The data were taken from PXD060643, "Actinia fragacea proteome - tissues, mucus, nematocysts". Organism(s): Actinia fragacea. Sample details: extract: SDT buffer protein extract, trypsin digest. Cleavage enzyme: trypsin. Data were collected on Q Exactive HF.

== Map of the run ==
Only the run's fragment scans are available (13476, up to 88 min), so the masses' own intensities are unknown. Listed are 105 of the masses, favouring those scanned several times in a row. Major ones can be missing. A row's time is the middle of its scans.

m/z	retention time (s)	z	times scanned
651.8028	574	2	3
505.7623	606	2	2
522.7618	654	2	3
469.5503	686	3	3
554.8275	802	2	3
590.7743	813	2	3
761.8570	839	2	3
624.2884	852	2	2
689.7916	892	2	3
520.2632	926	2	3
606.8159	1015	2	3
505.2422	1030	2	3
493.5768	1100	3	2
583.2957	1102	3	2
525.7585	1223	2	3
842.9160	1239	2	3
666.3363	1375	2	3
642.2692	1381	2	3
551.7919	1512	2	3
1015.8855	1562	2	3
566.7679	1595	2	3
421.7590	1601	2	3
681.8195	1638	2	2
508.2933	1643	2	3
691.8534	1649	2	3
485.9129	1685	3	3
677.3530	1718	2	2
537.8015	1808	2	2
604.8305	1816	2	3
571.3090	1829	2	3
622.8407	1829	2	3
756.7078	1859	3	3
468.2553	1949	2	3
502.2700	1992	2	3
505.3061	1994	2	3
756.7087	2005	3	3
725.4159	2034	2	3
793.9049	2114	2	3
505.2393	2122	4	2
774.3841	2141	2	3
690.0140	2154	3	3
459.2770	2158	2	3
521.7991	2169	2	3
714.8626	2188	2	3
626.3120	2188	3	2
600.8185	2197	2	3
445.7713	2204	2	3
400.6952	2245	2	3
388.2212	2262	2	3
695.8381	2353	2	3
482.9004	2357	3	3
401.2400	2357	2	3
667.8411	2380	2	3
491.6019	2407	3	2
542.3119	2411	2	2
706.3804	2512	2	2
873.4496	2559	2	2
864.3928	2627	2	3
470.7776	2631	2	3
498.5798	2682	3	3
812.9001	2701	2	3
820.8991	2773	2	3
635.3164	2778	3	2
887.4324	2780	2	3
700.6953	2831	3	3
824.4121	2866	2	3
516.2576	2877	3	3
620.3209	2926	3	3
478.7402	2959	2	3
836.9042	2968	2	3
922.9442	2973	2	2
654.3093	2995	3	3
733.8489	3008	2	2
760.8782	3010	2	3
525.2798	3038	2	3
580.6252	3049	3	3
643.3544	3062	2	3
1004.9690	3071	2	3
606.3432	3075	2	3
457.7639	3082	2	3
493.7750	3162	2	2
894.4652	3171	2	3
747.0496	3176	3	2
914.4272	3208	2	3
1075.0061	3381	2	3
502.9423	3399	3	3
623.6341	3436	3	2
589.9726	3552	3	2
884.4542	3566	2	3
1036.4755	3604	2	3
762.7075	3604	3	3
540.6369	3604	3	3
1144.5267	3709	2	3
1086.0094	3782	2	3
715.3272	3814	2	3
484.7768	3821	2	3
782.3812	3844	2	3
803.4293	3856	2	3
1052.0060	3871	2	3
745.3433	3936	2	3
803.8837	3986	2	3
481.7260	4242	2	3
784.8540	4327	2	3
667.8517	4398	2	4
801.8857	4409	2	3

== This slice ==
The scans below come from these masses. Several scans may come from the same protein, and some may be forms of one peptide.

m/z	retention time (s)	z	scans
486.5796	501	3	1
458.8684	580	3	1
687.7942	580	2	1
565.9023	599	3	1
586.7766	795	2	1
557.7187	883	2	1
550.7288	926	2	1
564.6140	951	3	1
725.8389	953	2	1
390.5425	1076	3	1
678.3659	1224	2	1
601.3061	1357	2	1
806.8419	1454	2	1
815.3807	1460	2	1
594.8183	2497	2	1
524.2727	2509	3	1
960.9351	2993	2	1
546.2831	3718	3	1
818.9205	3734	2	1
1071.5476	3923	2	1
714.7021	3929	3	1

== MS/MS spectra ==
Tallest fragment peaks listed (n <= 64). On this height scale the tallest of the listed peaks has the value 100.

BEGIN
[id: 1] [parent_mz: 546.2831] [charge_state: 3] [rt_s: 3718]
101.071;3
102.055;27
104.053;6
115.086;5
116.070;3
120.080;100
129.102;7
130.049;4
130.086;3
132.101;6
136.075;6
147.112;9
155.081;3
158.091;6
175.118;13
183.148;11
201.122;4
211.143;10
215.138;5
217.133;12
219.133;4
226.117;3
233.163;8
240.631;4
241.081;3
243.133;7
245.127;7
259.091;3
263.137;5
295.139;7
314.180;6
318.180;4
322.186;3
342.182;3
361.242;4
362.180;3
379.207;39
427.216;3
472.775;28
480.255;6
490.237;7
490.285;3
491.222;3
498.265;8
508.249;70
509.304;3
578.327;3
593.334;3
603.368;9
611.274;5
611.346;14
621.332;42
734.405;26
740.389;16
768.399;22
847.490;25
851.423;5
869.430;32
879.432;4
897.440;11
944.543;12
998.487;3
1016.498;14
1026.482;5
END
Interpreted peaks: 175.12 = y1 +R, 322.19 = y2 +F, 379.21 = y3 +G, 508.25 = y4 +E, 621.33 = y5 +I, 768.40 = y6 +F, 897.44 = y7 +E, 1026.48 = y8 +E, 314.18 = b3 +KAN, 498.27 = b5 +PS, 611.35 = b6 +L, 740.39 = b7 +E, 869.43 = b8 +E, 1016.50 = b9 +F, 158.09 = y1-NH3, 362.18 = y3-NH3, 490.24 = y4-H2O, 491.22 = y4-NH3, 879.43 = y7-H2O, 480.26 = b5-H2O, 240.63 = b5-H2O++, 593.33 = b6-H2O, 851.42 = b8-H2O, 998.49 = b9-H2O, 201.12 = SL internal, 215.14 = LE-CO internal, 241.08 = EE-H2O internal, 243.13 = LE internal, 259.09 = EE internal, 427.22 = PSLE internal, 102.06 = imm E, 120.08 = imm F
Interpretation: KANPSLEEFIEGFR - 99%
Protein: Myosin-2 essential light chain-like (LOC116297489, A0A6P8I212, Actinia tenebrosa)

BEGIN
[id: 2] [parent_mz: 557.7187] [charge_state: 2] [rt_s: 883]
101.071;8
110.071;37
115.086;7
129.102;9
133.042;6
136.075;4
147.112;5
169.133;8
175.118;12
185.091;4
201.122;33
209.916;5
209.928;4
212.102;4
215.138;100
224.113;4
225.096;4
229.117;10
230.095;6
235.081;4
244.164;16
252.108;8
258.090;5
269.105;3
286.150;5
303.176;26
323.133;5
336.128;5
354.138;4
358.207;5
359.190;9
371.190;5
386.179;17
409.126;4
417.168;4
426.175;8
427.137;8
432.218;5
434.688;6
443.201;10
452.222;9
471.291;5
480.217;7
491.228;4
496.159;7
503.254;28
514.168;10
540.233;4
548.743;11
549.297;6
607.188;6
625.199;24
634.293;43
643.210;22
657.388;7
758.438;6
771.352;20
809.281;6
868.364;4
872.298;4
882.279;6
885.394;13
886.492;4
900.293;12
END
Interpreted peaks: 215.14 = y2 +PV, 427.14 = b3 +EC(cam)H, 514.17 = b4 +S, 643.21 = b5 +E, 900.29 = b7 +PC(cam), 409.13 = b3-H2O, 496.16 = b4-H2O, 625.20 = b5-H2O, 882.28 = b7-H2O, 872.30 = a7, 336.13 = HSE-H2O internal, 354.14 = HSE internal, 110.07 = imm H, 133.04 = imm C(cam)
Interpretation: EC(cam)HSEPC(cam)PV - 95%
Protein: Uncharacterized protein LOC116296163 isoform X1 (LOC116296163, A0A6P8I4Z4, Actinia tenebrosa)

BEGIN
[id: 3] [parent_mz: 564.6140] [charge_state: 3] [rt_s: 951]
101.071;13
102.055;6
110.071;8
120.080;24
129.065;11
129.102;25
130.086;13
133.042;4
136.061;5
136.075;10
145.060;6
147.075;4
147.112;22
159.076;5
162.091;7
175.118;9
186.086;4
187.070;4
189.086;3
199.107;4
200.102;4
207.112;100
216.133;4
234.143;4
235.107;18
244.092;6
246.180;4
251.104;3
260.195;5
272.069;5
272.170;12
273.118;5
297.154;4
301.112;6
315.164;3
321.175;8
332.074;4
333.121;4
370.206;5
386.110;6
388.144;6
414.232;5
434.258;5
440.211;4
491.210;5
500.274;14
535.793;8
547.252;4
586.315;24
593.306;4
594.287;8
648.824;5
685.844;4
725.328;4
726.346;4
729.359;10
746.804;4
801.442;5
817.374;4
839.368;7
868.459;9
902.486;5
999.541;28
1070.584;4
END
Interpreted peaks: 147.11 = y1 +K, 246.18 = y2 +V, 586.32 = y5 +PEN, 801.44 = y7 +SK, 902.49 = y8 +T, 999.54 = y9 +P, 500.27 = y9++, 1070.58 = y10 +A, 535.79 = y10++, 593.31 = y11++ +D, 685.84 = y13++ +GQ, 729.36 = y14++ +S, 235.11 = b2 +SF, 129.10 = y1-H2O, 130.09 = y1-NH3, 648.82 = y12-NH3++, 207.11 = a2, 145.06 = SG internal, 159.08 = DA-CO internal, 186.09 = GQ internal, 187.07 = DA internal, 189.09 = TS internal, 199.11 = PT internal, 216.13 = SK internal, 244.09 = QD internal, 273.12 = SGQ internal, 301.11 = GQD internal, 388.14 = SGQD internal, 414.23 = PTSK internal, 440.21 = PENV internal, 101.07 = imm Q, 102.06 = imm E, 120.08 = imm F
Interpretation: SFSGQDAPTSKPENVK - 99%
Protein: Fibronectin type III domain-containing protein-like (LOC116286544, A0A6P8GZP3, Actinia tenebrosa)

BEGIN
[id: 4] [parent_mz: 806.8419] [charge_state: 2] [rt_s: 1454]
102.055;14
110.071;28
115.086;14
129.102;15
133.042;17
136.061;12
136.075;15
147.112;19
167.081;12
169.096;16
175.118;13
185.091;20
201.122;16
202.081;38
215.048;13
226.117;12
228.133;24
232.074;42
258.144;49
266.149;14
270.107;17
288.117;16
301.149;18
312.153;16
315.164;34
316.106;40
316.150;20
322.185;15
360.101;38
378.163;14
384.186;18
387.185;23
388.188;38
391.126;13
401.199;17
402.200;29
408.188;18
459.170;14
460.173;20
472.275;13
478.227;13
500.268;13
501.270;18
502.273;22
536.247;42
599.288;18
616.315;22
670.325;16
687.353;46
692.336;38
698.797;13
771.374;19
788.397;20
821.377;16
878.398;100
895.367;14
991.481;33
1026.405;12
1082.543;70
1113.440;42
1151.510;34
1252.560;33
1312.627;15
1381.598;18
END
Interpreted peaks: 147.11 = y1 +K, 895.37 = y7, 1026.41 = y8 +M, 1113.44 = y9 +S, 698.80 = y12++ +PSV, 129.10 = y1-H2O, 133.04 = imm C(cam)
Interpretation: TDPSVSMSNQC(cam)VC(cam)K - 85%
Protein: Latent-transforming growth factor beta-binding protein 3-like (LOC116295760, A0A6P8HT18, Actinia tenebrosa)

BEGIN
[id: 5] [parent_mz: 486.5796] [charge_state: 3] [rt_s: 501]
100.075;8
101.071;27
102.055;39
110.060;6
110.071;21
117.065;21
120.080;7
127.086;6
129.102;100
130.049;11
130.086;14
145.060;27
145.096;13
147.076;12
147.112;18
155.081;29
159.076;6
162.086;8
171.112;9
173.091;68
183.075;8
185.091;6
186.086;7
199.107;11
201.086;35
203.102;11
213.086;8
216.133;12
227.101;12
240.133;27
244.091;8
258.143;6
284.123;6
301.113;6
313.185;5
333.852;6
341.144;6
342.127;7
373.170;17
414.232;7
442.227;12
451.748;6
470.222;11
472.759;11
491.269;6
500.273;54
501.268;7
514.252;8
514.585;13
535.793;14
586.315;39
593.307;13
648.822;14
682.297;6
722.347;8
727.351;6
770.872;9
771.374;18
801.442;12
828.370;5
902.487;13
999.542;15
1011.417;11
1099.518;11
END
Against scan 3, the neutral mass is about 234.10 Da lighter. Recurring here: scan 3's y1, y5, y7, y8, y9, y9++, y10++ and y11++.
Interpreted peaks: 147.11 = y1 +K, 586.32 = y5, 801.44 = y7 +SK, 902.49 = y8 +T, 451.75 = y8++, 999.54 = y9 +P, 500.27 = y9++, 535.79 = y10++ +A, 593.31 = y11++ +D, 145.06 = b2 +SG, 129.10 = y1-H2O, 130.09 = y1-NH3, 491.27 = y9-H2O++, 648.82 = y12-NH3++, 117.07 = a2, 284.12 = DAP internal, 301.11 = GQD internal, 313.19 = SKP internal, 341.14 = PEN internal, 414.23 = PTSK internal, 442.23 = SKPE internal, 101.07 = imm Q, 102.06 = imm E
Interpretation: SGQDAPTSKPENVK - 99%
Protein: Fibronectin type III domain-containing protein-like (LOC116286544, A0A6P8GZP3, Actinia tenebrosa)

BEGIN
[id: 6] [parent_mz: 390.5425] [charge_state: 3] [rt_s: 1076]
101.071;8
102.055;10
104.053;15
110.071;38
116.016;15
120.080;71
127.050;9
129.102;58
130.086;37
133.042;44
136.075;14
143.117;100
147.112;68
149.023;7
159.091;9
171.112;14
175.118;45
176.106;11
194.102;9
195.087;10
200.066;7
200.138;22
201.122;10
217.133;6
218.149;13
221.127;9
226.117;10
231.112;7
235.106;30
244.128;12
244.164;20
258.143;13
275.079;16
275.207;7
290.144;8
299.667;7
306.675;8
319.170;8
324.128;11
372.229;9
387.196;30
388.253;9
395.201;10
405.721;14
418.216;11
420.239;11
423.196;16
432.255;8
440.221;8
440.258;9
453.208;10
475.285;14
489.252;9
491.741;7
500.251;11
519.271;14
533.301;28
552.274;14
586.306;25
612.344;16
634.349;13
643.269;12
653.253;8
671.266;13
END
Interpreted peaks: 147.11 = y1 +K, 218.15 = y2 +A, 388.25 = y4 +GL, 475.29 = y5 +S, 612.34 = y6 +H, 306.68 = y6++, 420.24 = y9++ +GGI, 500.25 = y10++ +C(cam), 171.11 = b2 +GL, 129.10 = y1-H2O, 130.09 = y1-NH3, 200.14 = y2-H2O, 201.12 = y2-NH3, 491.74 = y10-NH3++, 143.12 = a2, 258.14 = SGL internal, 275.08 = C(cam)GG internal, 395.20 = GIHS internal, 110.07 = imm H, 133.04 = imm C(cam)
Interpretation: GLC(cam)GGIHSGLAK - 99%
Protein: ATP synthase subunit gamma (LOC116297776, A0A6P8IB12, Actinia tenebrosa)

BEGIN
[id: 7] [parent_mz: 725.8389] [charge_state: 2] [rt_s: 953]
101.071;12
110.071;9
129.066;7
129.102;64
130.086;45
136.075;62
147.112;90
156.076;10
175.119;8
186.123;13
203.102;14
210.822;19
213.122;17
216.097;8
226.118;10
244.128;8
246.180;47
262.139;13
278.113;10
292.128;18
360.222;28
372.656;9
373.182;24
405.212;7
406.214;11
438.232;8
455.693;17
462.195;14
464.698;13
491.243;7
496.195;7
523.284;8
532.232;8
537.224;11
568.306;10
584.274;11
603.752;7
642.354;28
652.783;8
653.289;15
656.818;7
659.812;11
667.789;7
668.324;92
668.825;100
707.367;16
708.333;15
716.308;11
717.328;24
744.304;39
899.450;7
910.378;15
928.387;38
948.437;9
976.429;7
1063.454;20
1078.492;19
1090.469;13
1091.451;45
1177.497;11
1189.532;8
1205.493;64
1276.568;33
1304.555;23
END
Interpreted peaks: 147.11 = y1 +K, 246.18 = y2 +V, 360.22 = y3 +N, 523.28 = y4 +Y, 707.37 = y6 +PS, 1078.49 = y9 +PNC(cam), 668.32 = y11++ +TR, 373.18 = b3 +DTR, 584.27 = b5 +PN, 744.30 = b6 +C(cam), 372.66 = b6++, 928.39 = b8 +PS, 464.70 = b8++, 1091.45 = b9 +Y, 1205.49 = b10 +N, 1304.56 = b11 +V, 652.78 = b11++, 129.10 = y1-H2O, 130.09 = y1-NH3, 659.81 = y11-NH3++, 910.38 = b8-H2O, 455.69 = b8-H2O++, 537.22 = b9-H2O++, 716.31 = a6, 1063.45 = a9, 1177.50 = a10, 1276.57 = a11, 717.33 = precursor-NH3++, 278.11 = YN internal, 462.20 = PSYN internal, 136.08 = imm Y, 668.83 = y11++ iso1
Interpretation: DTRPNC(cam)PSYNVK - 99%
Protein: Uncharacterized protein LOC116296163 isoform X1 (LOC116296163, A0A6P8I4Z4, Actinia tenebrosa)

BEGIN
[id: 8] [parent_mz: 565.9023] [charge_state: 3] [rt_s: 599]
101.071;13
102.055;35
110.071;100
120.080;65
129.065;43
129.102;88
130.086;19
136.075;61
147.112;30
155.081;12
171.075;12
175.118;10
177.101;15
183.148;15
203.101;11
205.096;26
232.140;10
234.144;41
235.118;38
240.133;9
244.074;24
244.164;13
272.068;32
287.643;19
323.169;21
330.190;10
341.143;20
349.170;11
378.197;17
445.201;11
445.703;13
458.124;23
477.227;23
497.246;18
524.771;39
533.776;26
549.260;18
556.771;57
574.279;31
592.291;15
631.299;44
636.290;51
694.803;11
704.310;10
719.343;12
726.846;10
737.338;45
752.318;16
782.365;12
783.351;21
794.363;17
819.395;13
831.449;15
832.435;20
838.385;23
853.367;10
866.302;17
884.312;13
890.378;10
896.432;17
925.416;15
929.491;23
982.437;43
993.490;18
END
Interpreted peaks: 147.11 = y1 +K, 234.14 = y2 +S, 349.17 = y3 +D, 477.23 = y5 +GA, 574.28 = y6 +P, 287.64 = y6++, 631.30 = y7 +G, 794.36 = y8 +Y, 982.44 = y10 +ST, 129.10 = y1-H2O, 130.09 = y1-NH3, 694.80 = y14-H2O++, 272.07 = b2-H2O, 884.31 = b8-H2O, 102.06 = a1, 341.14 = PGAD internal, 110.07 = imm H, 136.08 = imm Y
Interpretation: EC(cam)EGTHSTYGPGADSK - 99%
Protein: Sushi, von Willebrand factor type A, EGF and pentraxin domain-containing protein 1-like isoform X1 (LOC116286217, A0A6P8GYC5, Actinia tenebrosa)

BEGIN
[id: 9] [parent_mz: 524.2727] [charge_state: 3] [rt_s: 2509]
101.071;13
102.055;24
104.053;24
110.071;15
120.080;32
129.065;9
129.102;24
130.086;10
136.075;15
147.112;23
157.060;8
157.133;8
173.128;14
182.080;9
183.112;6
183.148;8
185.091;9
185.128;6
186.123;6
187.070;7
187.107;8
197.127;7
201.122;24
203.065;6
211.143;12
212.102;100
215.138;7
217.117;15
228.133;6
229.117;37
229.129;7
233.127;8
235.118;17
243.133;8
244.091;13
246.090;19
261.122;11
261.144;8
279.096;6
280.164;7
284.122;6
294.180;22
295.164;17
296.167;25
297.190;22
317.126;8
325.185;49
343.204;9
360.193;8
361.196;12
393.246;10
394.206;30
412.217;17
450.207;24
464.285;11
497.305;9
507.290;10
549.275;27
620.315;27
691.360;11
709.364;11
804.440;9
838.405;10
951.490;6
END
Interpreted peaks: 147.11 = y1 +K, 294.18 = y2 +F, 393.25 = y3 +V, 197.13 = y3++, 464.29 = y4 +A, 709.36 = y6 +NM, 838.41 = y7 +E, 951.49 = y8 +L, 235.12 = b2 +PH, 450.21 = b4 +SQ, 549.28 = b5 +V, 620.32 = b6 +A, 129.10 = y1-H2O, 130.09 = y1-NH3, 317.13 = NMA internal, 101.07 = imm Q, 102.06 = imm E, 104.05 = imm M, 110.07 = imm H, 120.08 = imm F
Interpretation: PHSQVALENMAVFK - 99%
Protein: Catenin alpha-2-like (LOC116299831, A0A6P8IB19, Actinia tenebrosa)

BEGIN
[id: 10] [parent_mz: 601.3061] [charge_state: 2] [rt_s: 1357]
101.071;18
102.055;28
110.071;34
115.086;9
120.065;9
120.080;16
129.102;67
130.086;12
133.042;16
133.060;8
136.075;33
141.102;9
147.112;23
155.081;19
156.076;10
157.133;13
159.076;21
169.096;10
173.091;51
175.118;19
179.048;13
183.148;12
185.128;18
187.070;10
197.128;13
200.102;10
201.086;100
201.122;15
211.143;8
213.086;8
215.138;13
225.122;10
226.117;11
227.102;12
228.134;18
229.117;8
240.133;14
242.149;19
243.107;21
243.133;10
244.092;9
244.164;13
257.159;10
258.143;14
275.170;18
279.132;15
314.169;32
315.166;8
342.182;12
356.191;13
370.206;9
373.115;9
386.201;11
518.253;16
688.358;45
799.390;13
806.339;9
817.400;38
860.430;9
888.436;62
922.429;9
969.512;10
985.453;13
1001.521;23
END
Interpreted peaks: 147.11 = y1 +K, 275.17 = y2 +Q, 518.25 = y4 +NE, 688.36 = y6 +GL, 817.40 = y7 +E, 888.44 = y8 +A, 1001.52 = y9 +L, 201.09 = b2 +AE, 314.17 = b3 +L, 129.10 = y1-H2O, 130.09 = y1-NH3, 257.16 = y2-H2O, 258.14 = y2-NH3, 386.20 = y3-H2O, 799.39 = y7-H2O, 173.09 = a2, 101.07 = imm Q, 102.06 = imm E
Interpretation: AELAEGLNEQK - 99%
Protein: Catenin alpha-2-like (LOC116299831, A0A6P8IB19, Actinia tenebrosa)

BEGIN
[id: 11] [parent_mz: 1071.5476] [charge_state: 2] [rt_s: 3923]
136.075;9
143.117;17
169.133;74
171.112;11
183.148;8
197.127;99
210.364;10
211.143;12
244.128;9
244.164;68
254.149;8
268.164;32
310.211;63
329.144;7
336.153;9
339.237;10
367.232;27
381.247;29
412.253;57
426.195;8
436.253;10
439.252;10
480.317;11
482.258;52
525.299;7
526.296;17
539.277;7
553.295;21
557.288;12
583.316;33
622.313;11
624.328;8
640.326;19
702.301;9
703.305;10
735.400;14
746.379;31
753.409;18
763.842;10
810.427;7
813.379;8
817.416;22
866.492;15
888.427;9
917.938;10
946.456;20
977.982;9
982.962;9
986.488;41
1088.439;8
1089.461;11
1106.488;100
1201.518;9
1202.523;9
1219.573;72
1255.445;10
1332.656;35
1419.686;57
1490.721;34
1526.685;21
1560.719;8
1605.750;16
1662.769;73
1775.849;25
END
Interpreted peaks: 244.16 = y2 +PK, 412.25 = y4 +PA, 526.30 = y5 +N, 583.32 = y6 +G, 746.38 = y7 +Y, 817.42 = y8 +A, 946.46 = y9 +E, 1106.49 = y10 +C(cam), 1219.57 = y11 +L, 1332.66 = y12 +L, 1419.69 = y13 +S, 1490.72 = y14 +A, 1605.75 = y15 +D, 1662.77 = y16 +G, 1775.85 = y17 +L, 888.43 = y17++, 986.49 = y19++ +PV, 171.11 = b2 +AV, 268.16 = b3 +P, 367.23 = b4 +V, 480.32 = b5 +L, 810.43 = b9, 1089.46 = y10-NH3, 977.98 = y19-NH3++, 143.12 = a2, 339.24 = a4, 169.13 = VP-CO internal, 197.13 = VP internal, 310.21 = PVL internal, 482.26 = PVLGD internal, 553.30 = PVLGDA internal, 136.08 = imm Y
Interpretation: AVPVLGDASLLC(cam)EAYGNPAPK - 99%
Protein: Fibronectin type III domain-containing protein-like (LOC116286544, A0A6P8GZP3, Actinia tenebrosa)
Likely also present: YATIC(cam)QQNGIVPIVEPEVLC(cam)DGDHSLER (3+), giving 336.15 = b3, 813.38 = y7, 1088.44 = y9, 1201.52 = y10, 1526.69 = y13

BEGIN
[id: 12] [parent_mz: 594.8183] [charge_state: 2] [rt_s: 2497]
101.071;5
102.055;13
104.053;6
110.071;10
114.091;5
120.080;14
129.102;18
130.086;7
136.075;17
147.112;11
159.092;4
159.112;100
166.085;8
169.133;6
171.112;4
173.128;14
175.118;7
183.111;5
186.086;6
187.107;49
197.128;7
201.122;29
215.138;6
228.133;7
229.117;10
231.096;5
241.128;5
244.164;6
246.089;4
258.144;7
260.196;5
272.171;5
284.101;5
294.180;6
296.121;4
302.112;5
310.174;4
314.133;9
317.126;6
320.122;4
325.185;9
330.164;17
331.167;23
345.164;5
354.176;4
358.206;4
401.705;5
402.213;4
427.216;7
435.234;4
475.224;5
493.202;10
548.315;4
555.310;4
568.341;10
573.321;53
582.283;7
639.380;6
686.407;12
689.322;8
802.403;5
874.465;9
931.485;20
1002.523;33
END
Interpreted peaks: 147.11 = y1 +K, 260.20 = y2 +L, 573.32 = y5 +PSE, 686.41 = y6 +L, 874.47 = y8 +GM, 931.49 = y9 +G, 1002.52 = y10 +A, 187.11 = b2 +SV, 258.14 = b3 +A, 129.10 = y1-H2O, 130.09 = y1-NH3, 555.31 = y5-H2O, 354.18 = b5-H2O, 159.11 = a2, 171.11 = VA internal, 186.09 = AGG internal, 228.13 = VAG internal, 246.09 = GGM internal, 296.12 = PSE-H2O internal, 314.13 = PSE internal, 317.13 = AGGM internal, 330.16 = SEL internal, 427.22 = LPSE internal, 102.06 = imm E, 104.05 = imm M
Interpretation: SVAGGMLPSELK - 99%
Protein: Stereocilin-like (LOC116288759, A0A6P8HFT7, Actinia tenebrosa)

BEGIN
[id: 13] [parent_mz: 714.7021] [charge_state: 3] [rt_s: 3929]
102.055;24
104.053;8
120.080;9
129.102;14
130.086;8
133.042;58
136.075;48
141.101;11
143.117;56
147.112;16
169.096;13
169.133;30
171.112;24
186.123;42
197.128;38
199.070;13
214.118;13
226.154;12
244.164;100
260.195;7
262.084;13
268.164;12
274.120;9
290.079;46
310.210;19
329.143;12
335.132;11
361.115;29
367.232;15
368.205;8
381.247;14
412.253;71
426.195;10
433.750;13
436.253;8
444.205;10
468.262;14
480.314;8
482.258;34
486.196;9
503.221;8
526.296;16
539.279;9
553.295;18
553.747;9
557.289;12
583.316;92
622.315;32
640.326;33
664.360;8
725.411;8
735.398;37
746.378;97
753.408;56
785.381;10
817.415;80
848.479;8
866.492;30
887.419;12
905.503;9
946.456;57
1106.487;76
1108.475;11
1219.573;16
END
Same neutral mass as scan 11, at another charge and at about the same time. Shared peaks include scan 11's y4, y5, y6, y7, y8, y9, y10 and y11.
Interpreted peaks: 147.11 = y1 +K, 244.16 = y2 +P, 412.25 = y4 +PA, 526.30 = y5 +N, 583.32 = y6 +G, 746.38 = y7 +Y, 817.42 = y8 +A, 946.46 = y9 +E, 1106.49 = y10 +C(cam), 553.75 = y10++, 1219.57 = y11 +L, 171.11 = b2 +AV, 268.16 = b3 +P, 367.23 = b4 +V, 480.31 = b5 +L, 129.10 = y1-H2O, 130.09 = y1-NH3, 226.15 = y2-H2O, 905.50 = b10-H2O, 143.12 = a2, 141.10 = PA-CO internal, 169.10 = PA internal, 169.13 = VP-CO internal, 197.13 = VP internal, 262.08 = C(cam)E-CO internal, 274.12 = LC(cam) internal, 290.08 = C(cam)E internal, 310.21 = PVL internal, 335.13 = YGN internal, 361.12 = C(cam)EA internal, 482.26 = PVLGD internal, 553.30 = PVLGDA internal, 102.06 = imm E, 133.04 = imm C(cam), 136.08 = imm Y
Interpretation: AVPVLGDASLLC(cam)EAYGNPAPK - 99%
Protein: Fibronectin type III domain-containing protein-like (LOC116286544, A0A6P8GZP3, Actinia tenebrosa)

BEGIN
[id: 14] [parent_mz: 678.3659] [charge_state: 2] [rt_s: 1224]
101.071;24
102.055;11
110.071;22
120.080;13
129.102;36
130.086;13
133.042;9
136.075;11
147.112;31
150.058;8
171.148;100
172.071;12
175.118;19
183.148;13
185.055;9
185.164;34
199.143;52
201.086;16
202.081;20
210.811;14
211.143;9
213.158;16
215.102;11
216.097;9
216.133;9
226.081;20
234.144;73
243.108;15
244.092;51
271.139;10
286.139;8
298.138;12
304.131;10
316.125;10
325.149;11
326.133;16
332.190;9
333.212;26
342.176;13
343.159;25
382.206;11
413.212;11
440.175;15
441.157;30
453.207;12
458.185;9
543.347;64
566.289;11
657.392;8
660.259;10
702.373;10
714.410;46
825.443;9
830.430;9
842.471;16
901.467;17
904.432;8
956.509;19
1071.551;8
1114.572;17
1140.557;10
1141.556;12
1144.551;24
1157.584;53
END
Interpreted peaks: 147.11 = y1 +K, 234.14 = y2 +S, 333.21 = y3 +V, 543.35 = y5 +PL, 657.39 = y6 +N, 714.41 = y7 +G, 842.47 = y8 +Q, 956.51 = y9 +N, 1157.58 = y11 +SN, 199.14 = b2 +VV, 129.10 = y1-H2O, 130.09 = y1-NH3, 216.13 = y2-H2O, 825.44 = y8-NH3, 1140.56 = y11-NH3, 382.21 = b4-H2O, 171.15 = a2, 172.07 = GN internal, 183.15 = PL-CO internal, 185.16 = LV-CO internal, 202.08 = SN internal, 211.14 = PL internal, 213.16 = LV internal, 243.11 = NQ internal, 316.13 = SNN internal, 101.07 = imm Q, 1141.56 = y11-NH3 iso1
Interpretation: VVSNNQGNPLVSK - 99%
Protein: Fibronectin type III domain-containing protein-like (LOC116286544, A0A6P8GZP3, Actinia tenebrosa)

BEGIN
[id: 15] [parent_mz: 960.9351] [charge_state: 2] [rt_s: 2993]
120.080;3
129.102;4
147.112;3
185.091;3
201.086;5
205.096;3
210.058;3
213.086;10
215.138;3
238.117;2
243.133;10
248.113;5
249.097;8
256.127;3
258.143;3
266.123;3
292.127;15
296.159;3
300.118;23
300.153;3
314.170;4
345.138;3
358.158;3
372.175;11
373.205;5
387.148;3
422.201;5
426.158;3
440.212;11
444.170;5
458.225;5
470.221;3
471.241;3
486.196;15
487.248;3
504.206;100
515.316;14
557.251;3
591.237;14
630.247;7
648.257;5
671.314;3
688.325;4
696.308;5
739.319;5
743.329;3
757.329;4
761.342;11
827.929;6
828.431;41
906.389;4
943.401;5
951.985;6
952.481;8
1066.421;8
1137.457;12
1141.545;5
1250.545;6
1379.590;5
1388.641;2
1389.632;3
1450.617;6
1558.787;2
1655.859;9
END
Interpreted peaks: 147.11 = y1 +K, 373.21 = y3 +PE, 487.25 = y4 +N, 688.33 = y6 +SN, 906.39 = y8 +SM, 1066.42 = y9 +C(cam), 1137.46 = y10 +A, 1250.55 = y11 +L, 1379.59 = y12 +E, 1450.62 = y13 +A, 243.13 = b2 +LE, 372.18 = b3 +E, 471.24 = b4 +V, 671.31 = b6 +AE, 129.10 = y1-H2O, 258.14 = y2-H2O, 470.22 = y4-NH3, 215.14 = a2
Interpretation: LEEVAELAC(cam)SMSNNPEK - 99%
Protein: Catenin alpha-2-like (LOC116299831, A0A6P8IB19, Actinia tenebrosa)

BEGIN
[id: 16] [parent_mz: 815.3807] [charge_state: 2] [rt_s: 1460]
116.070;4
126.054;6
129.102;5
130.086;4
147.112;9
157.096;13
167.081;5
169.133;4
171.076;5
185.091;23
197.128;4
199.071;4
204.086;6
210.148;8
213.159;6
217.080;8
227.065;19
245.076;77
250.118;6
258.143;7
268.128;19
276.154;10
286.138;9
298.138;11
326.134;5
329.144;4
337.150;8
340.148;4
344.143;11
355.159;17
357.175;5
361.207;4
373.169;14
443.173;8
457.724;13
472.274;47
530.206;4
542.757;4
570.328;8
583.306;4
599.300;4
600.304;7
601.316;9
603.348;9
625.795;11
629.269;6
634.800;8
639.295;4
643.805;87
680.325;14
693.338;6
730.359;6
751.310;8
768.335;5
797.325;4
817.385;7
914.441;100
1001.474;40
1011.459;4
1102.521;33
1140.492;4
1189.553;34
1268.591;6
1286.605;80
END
Interpreted peaks: 147.11 = y1 +K, 276.15 = y2 +E, 472.27 = y4 +PV, 601.32 = y5 +E, 730.36 = y6 +E, 817.39 = y7 +S, 914.44 = y8 +P, 457.72 = y8++, 1001.47 = y9 +S, 1102.52 = y10 +T, 1189.55 = y11 +S, 1286.61 = y12 +P, 643.81 = y12++, 693.34 = y13++ +V, 245.08 = b2 +ED, 344.14 = b3 +V, 629.27 = b6 +PST, 129.10 = y1-H2O, 130.09 = y1-NH3, 258.14 = y2-H2O, 583.31 = y5-H2O, 542.76 = y10-H2O++, 1268.59 = y12-H2O, 634.80 = y12-H2O++, 227.07 = b2-H2O, 326.13 = b3-H2O, 217.08 = a2, 157.10 = PS-CO internal, 167.08 = PS-H2O internal, 169.13 = VP-CO internal, 185.09 = PS internal, 197.13 = VP internal, 268.13 = PST-H2O internal, 286.14 = PST internal, 373.17 = PSTS internal, 443.17 = PSEE internal, 639.30 = PSEEPV internal
Interpretation: EDVPSTSPSEEPVEK - 99%
Protein: Cytosolic 5'-nucleotidase 1A-like isoform X1 (LOC116304153, A0A6P8IS18, Actinia tenebrosa)

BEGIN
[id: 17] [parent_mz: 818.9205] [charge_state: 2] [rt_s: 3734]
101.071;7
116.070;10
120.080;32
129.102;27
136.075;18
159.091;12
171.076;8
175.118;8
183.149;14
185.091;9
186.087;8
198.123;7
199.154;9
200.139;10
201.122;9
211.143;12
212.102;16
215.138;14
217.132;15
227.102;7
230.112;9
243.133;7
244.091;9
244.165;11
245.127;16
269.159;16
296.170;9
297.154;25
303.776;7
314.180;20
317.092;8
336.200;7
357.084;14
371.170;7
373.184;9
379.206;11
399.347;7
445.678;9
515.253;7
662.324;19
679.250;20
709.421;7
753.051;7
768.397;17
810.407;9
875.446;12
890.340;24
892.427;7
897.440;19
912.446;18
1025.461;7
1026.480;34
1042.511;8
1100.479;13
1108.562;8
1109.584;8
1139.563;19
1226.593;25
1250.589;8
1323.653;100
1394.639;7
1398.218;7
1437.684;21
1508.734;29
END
Same neutral mass as scan 1, in a different charge state and at about the same time. Shared peaks include scan 1's b3, y1, y3, y6, y7 and y8.
Interpreted peaks: 175.12 = y1 +R, 379.21 = y3 +GF, 768.40 = y6 +FIE, 897.44 = y7 +E, 1026.48 = y8 +E, 1139.56 = y9 +L, 1226.59 = y10 +S, 1323.65 = y11 +P, 662.32 = y11++, 1437.68 = y12 +N, 1508.73 = y13 +A, 200.14 = b2 +KA, 314.18 = b3 +N, 296.17 = b3-H2O, 297.15 = b3-NH3, 810.41 = precursor-NH3++, 185.09 = PS internal, 186.09 = AN internal, 201.12 = SL internal, 212.10 = NP internal, 215.14 = LE-CO internal, 243.13 = LE internal, 120.08 = imm F
Interpretation: KANPSLEEFIEGFR - 99%
Protein: Myosin-2 essential light chain-like (LOC116297489, A0A6P8I212, Actinia tenebrosa)

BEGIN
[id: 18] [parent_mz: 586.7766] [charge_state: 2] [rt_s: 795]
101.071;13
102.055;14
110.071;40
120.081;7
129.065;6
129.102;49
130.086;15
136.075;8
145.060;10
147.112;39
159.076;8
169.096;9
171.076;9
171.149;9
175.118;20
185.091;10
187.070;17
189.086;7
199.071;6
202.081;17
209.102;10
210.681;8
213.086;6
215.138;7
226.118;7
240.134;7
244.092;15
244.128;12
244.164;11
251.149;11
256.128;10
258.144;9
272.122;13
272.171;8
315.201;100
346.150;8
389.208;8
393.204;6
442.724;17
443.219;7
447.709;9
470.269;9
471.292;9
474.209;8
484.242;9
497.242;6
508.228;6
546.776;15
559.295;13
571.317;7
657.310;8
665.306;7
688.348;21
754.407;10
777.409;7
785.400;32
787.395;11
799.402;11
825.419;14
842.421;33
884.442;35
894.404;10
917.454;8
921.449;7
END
Interpreted peaks: 147.11 = y1 +K, 688.35 = y6, 785.40 = y7 +P, 393.20 = y7++, 842.42 = y8 +G, 145.06 = b2 +SG, 202.08 = b3 +G, 129.10 = y1-H2O, 130.09 = y1-NH3, 102.06 = imm E
Interpretation: SGGEGPPSEEVK - 99%
Protein: Fibronectin type III domain-containing protein-like (LOC116286544, A0A6P8GZP3, Actinia tenebrosa)

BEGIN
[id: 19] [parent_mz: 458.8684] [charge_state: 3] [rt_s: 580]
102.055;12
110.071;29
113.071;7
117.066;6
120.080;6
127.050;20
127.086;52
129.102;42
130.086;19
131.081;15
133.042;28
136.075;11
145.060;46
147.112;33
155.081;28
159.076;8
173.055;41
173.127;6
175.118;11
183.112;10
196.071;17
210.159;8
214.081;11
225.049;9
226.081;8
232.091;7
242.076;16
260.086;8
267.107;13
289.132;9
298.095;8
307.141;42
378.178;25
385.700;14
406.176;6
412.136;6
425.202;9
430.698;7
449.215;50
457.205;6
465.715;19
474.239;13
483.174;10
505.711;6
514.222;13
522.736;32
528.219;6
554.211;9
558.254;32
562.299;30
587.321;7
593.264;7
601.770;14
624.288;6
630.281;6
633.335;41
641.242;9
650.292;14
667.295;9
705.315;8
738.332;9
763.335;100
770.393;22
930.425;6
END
Interpreted peaks: 147.11 = y1 +K, 307.14 = y2 +C(cam), 378.18 = y3 +A, 449.22 = y4 +A, 562.30 = y5 +I, 633.34 = y6 +A, 770.39 = y7 +H, 385.70 = y7++, 930.43 = y8 +C(cam), 465.72 = y8++, 522.74 = y9++ +N, 558.25 = y10++ +A, 601.77 = y11++ +S, 630.28 = y12++ +G, 173.06 = b2 +DG, 260.09 = b3 +S, 129.10 = y1-H2O, 130.09 = y1-NH3, 289.13 = y2-H2O, 457.21 = y8-NH3++, 514.22 = y9-NH3++, 242.08 = b3-H2O, 145.06 = a2, 232.09 = a3, 131.08 = SA-CO internal, 159.08 = SA internal, 298.10 = C(cam)H internal, 412.14 = NC(cam)H internal, 483.17 = ANC(cam)H internal, 110.07 = imm H, 133.04 = imm C(cam)
Interpretation: DGSANC(cam)HAIAAC(cam)K - 99%
Protein: Latent-transforming growth factor beta-binding protein 3-like (LOC116295760, A0A6P8HT18, Actinia tenebrosa)

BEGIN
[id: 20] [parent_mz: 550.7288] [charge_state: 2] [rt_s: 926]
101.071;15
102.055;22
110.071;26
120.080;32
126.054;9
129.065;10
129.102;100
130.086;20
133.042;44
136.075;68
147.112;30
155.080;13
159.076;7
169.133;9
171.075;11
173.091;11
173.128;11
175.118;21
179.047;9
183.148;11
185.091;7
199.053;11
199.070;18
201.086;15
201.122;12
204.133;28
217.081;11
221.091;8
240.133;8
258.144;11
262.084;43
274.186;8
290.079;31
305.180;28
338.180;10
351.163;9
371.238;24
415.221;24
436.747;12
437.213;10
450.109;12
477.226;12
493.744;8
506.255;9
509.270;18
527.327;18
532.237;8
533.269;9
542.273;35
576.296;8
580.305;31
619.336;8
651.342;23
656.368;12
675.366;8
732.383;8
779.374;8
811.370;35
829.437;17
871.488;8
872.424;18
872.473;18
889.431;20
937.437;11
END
Interpreted peaks: 147.11 = y1 +K, 204.13 = y2 +G, 305.18 = y3 +T, 509.27 = y5 +GF, 580.31 = y6 +A, 651.34 = y7 +A, 811.37 = y8 +C(cam), 290.08 = b2 +C(cam)E, 450.11 = b3 +C(cam), 129.10 = y1-H2O, 130.09 = y1-NH3, 133.04 = a1, 262.08 = a2, 102.06 = imm E, 120.08 = imm F
Interpretation: C(cam)EC(cam)AAGFTGK - 99%
Protein: Sushi, von Willebrand factor type A, EGF and pentraxin domain-containing protein 1-like isoform X1 (LOC116286217, A0A6P8GYC5, Actinia tenebrosa)

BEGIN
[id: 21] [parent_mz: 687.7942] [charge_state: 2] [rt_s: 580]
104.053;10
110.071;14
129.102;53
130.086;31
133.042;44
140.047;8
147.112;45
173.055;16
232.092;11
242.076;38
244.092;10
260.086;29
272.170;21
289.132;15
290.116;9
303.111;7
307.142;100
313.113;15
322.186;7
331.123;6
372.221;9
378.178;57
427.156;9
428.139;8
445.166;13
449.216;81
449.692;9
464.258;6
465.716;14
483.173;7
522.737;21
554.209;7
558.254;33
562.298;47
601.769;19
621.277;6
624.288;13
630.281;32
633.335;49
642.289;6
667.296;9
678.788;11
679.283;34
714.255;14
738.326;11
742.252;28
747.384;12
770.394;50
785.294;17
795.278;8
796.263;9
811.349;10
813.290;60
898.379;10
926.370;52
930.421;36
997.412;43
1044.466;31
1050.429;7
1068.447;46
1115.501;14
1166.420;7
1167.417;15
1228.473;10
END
The same neutral mass as scan 19, in a different charge state and at about the same time. Recurring here: scan 19's y6, y7, y8, y8++, y9++, y10++, y11++ and y12++.
Interpreted peaks: 147.11 = y1 +K, 307.14 = y2 +C(cam), 378.18 = y3 +A, 449.22 = y4 +A, 562.30 = y5 +I, 633.34 = y6 +A, 770.39 = y7 +H, 930.42 = y8 +C(cam), 465.72 = y8++, 1044.47 = y9 +N, 522.74 = y9++, 1115.50 = y10 +A, 558.25 = y10++, 601.77 = y11++ +S, 630.28 = y12++ +G, 173.06 = b2 +DG, 260.09 = b3 +S, 331.12 = b4 +A, 445.17 = b5 +N, 742.25 = b7 +C(cam)H, 813.29 = b8 +A, 926.37 = b9 +I, 997.41 = b10 +A, 1068.45 = b11 +A, 1228.47 = b12 +C(cam), 129.10 = y1-H2O, 130.09 = y1-NH3, 289.13 = y2-H2O, 290.12 = y2-NH3, 621.28 = y12-H2O++, 242.08 = b3-H2O, 313.11 = b4-H2O, 427.16 = b5-H2O, 428.14 = b5-NH3, 795.28 = b8-H2O, 796.26 = b8-NH3, 1050.43 = b11-H2O, 232.09 = a3, 714.26 = a7, 785.29 = a8, 898.38 = a9, 678.79 = precursor-H2O++, 679.28 = precursor-NH3++, 303.11 = AAC(cam) internal, 322.19 = HAI internal, 483.17 = ANC(cam)H internal, 110.07 = imm H, 133.04 = imm C(cam)
Interpretation: DGSANC(cam)HAIAAC(cam)K - 90%
Protein: Latent-transforming growth factor beta-binding protein 3-like (LOC116295760, A0A6P8HT18, Actinia tenebrosa)

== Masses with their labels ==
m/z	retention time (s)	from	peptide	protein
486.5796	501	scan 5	SGQDAPTSKPENVK	Fibronectin type III domain-containing protein-like (A0A6P8GZP3)
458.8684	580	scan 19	DGSANC(cam)HAIAAC(cam)K	Latent-transforming growth factor beta-binding protein 3-like (A0A6P8HT18)
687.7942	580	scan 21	DGSANC(cam)HAIAAC(cam)K	Latent-transforming growth factor beta-binding protein 3-like (A0A6P8HT18)
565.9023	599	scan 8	EC(cam)EGTHSTYGPGADSK	Sushi, von Willebrand factor type A, EGF and pentraxin domain-containing protein 1-like isoform X1 (A0A6P8GYC5)
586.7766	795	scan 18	SGGEGPPSEEVK	Fibronectin type III domain-containing protein-like (A0A6P8GZP3)
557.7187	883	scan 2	EC(cam)HSEPC(cam)PV	Uncharacterized protein LOC116296163 isoform X1 (A0A6P8I4Z4)
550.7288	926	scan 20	C(cam)EC(cam)AAGFTGK	Sushi, von Willebrand factor type A, EGF and pentraxin domain-containing protein 1-like isoform X1 (A0A6P8GYC5)
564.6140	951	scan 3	SFSGQDAPTSKPENVK	Fibronectin type III domain-containing protein-like (A0A6P8GZP3)
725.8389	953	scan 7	DTRPNC(cam)PSYNVK	Uncharacterized protein LOC116296163 isoform X1 (A0A6P8I4Z4)
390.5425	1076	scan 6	GLC(cam)GGIHSGLAK	ATP synthase subunit gamma (A0A6P8IB12)
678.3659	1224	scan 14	VVSNNQGNPLVSK	Fibronectin type III domain-containing protein-like (A0A6P8GZP3)
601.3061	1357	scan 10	AELAEGLNEQK	Catenin alpha-2-like (A0A6P8IB19)
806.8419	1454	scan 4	TDPSVSMSNQC(cam)VC(cam)K	Latent-transforming growth factor beta-binding protein 3-like (A0A6P8HT18)
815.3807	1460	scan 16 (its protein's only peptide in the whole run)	EDVPSTSPSEEPVEK	Cytosolic 5'-nucleotidase 1A-like isoform X1 (A0A6P8IS18) (rests on one peptide)
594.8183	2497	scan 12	SVAGGMLPSELK	Stereocilin-like (A0A6P8HFT7)
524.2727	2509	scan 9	PHSQVALENMAVFK	Catenin alpha-2-like (A0A6P8IB19)
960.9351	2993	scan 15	LEEVAELAC(cam)SMSNNPEK	Catenin alpha-2-like (A0A6P8IB19)
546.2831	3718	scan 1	KANPSLEEFIEGFR	Myosin-2 essential light chain-like (A0A6P8I212)
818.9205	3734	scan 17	KANPSLEEFIEGFR	Myosin-2 essential light chain-like (A0A6P8I212)
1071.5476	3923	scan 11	AVPVLGDASLLC(cam)EAYGNPAPK	Fibronectin type III domain-containing protein-like (A0A6P8GZP3)
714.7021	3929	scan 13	AVPVLGDASLLC(cam)EAYGNPAPK	Fibronectin type III domain-containing protein-like (A0A6P8GZP3)

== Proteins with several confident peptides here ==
- Scans 2 and 7: 2 peptides of Uncharacterized protein LOC116296163 isoform X1 (LOC116296163, A0A6P8I4Z4, Actinia tenebrosa). These scans cover residues 141-152 and 220-228 of its 894 residues.
- Scans 3, 5, 11, 13, 14 and 18: 5 peptides of Fibronectin type III domain-containing protein-like (LOC116286544, A0A6P8GZP3, Actinia tenebrosa). These scans cover residues 326-338, 359-379, 829-844 and 929-940 of its 1283 residues.
- Scans 4, 19 and 21: 2 peptides of Latent-transforming growth factor beta-binding protein 3-like (LOC116295760, A0A6P8HT18, Actinia tenebrosa). These scans cover residues 17-30 and 97-109 of its 175 residues.
- Scans 8 and 20: 2 peptides of Sushi, von Willebrand factor type A, EGF and pentraxin domain-containing protein 1-like isoform X1 (LOC116286217, A0A6P8GYC5, Actinia tenebrosa). These scans cover residues 1106-1121 and 1150-1159 of its 2761 residues.
- Scans 9, 10 and 15: 3 peptides of Catenin alpha-2-like (LOC116299831, A0A6P8IB19, Actinia tenebrosa). These scans cover residues 437-453, 482-495 and 1049-1059 of its 1272 residues.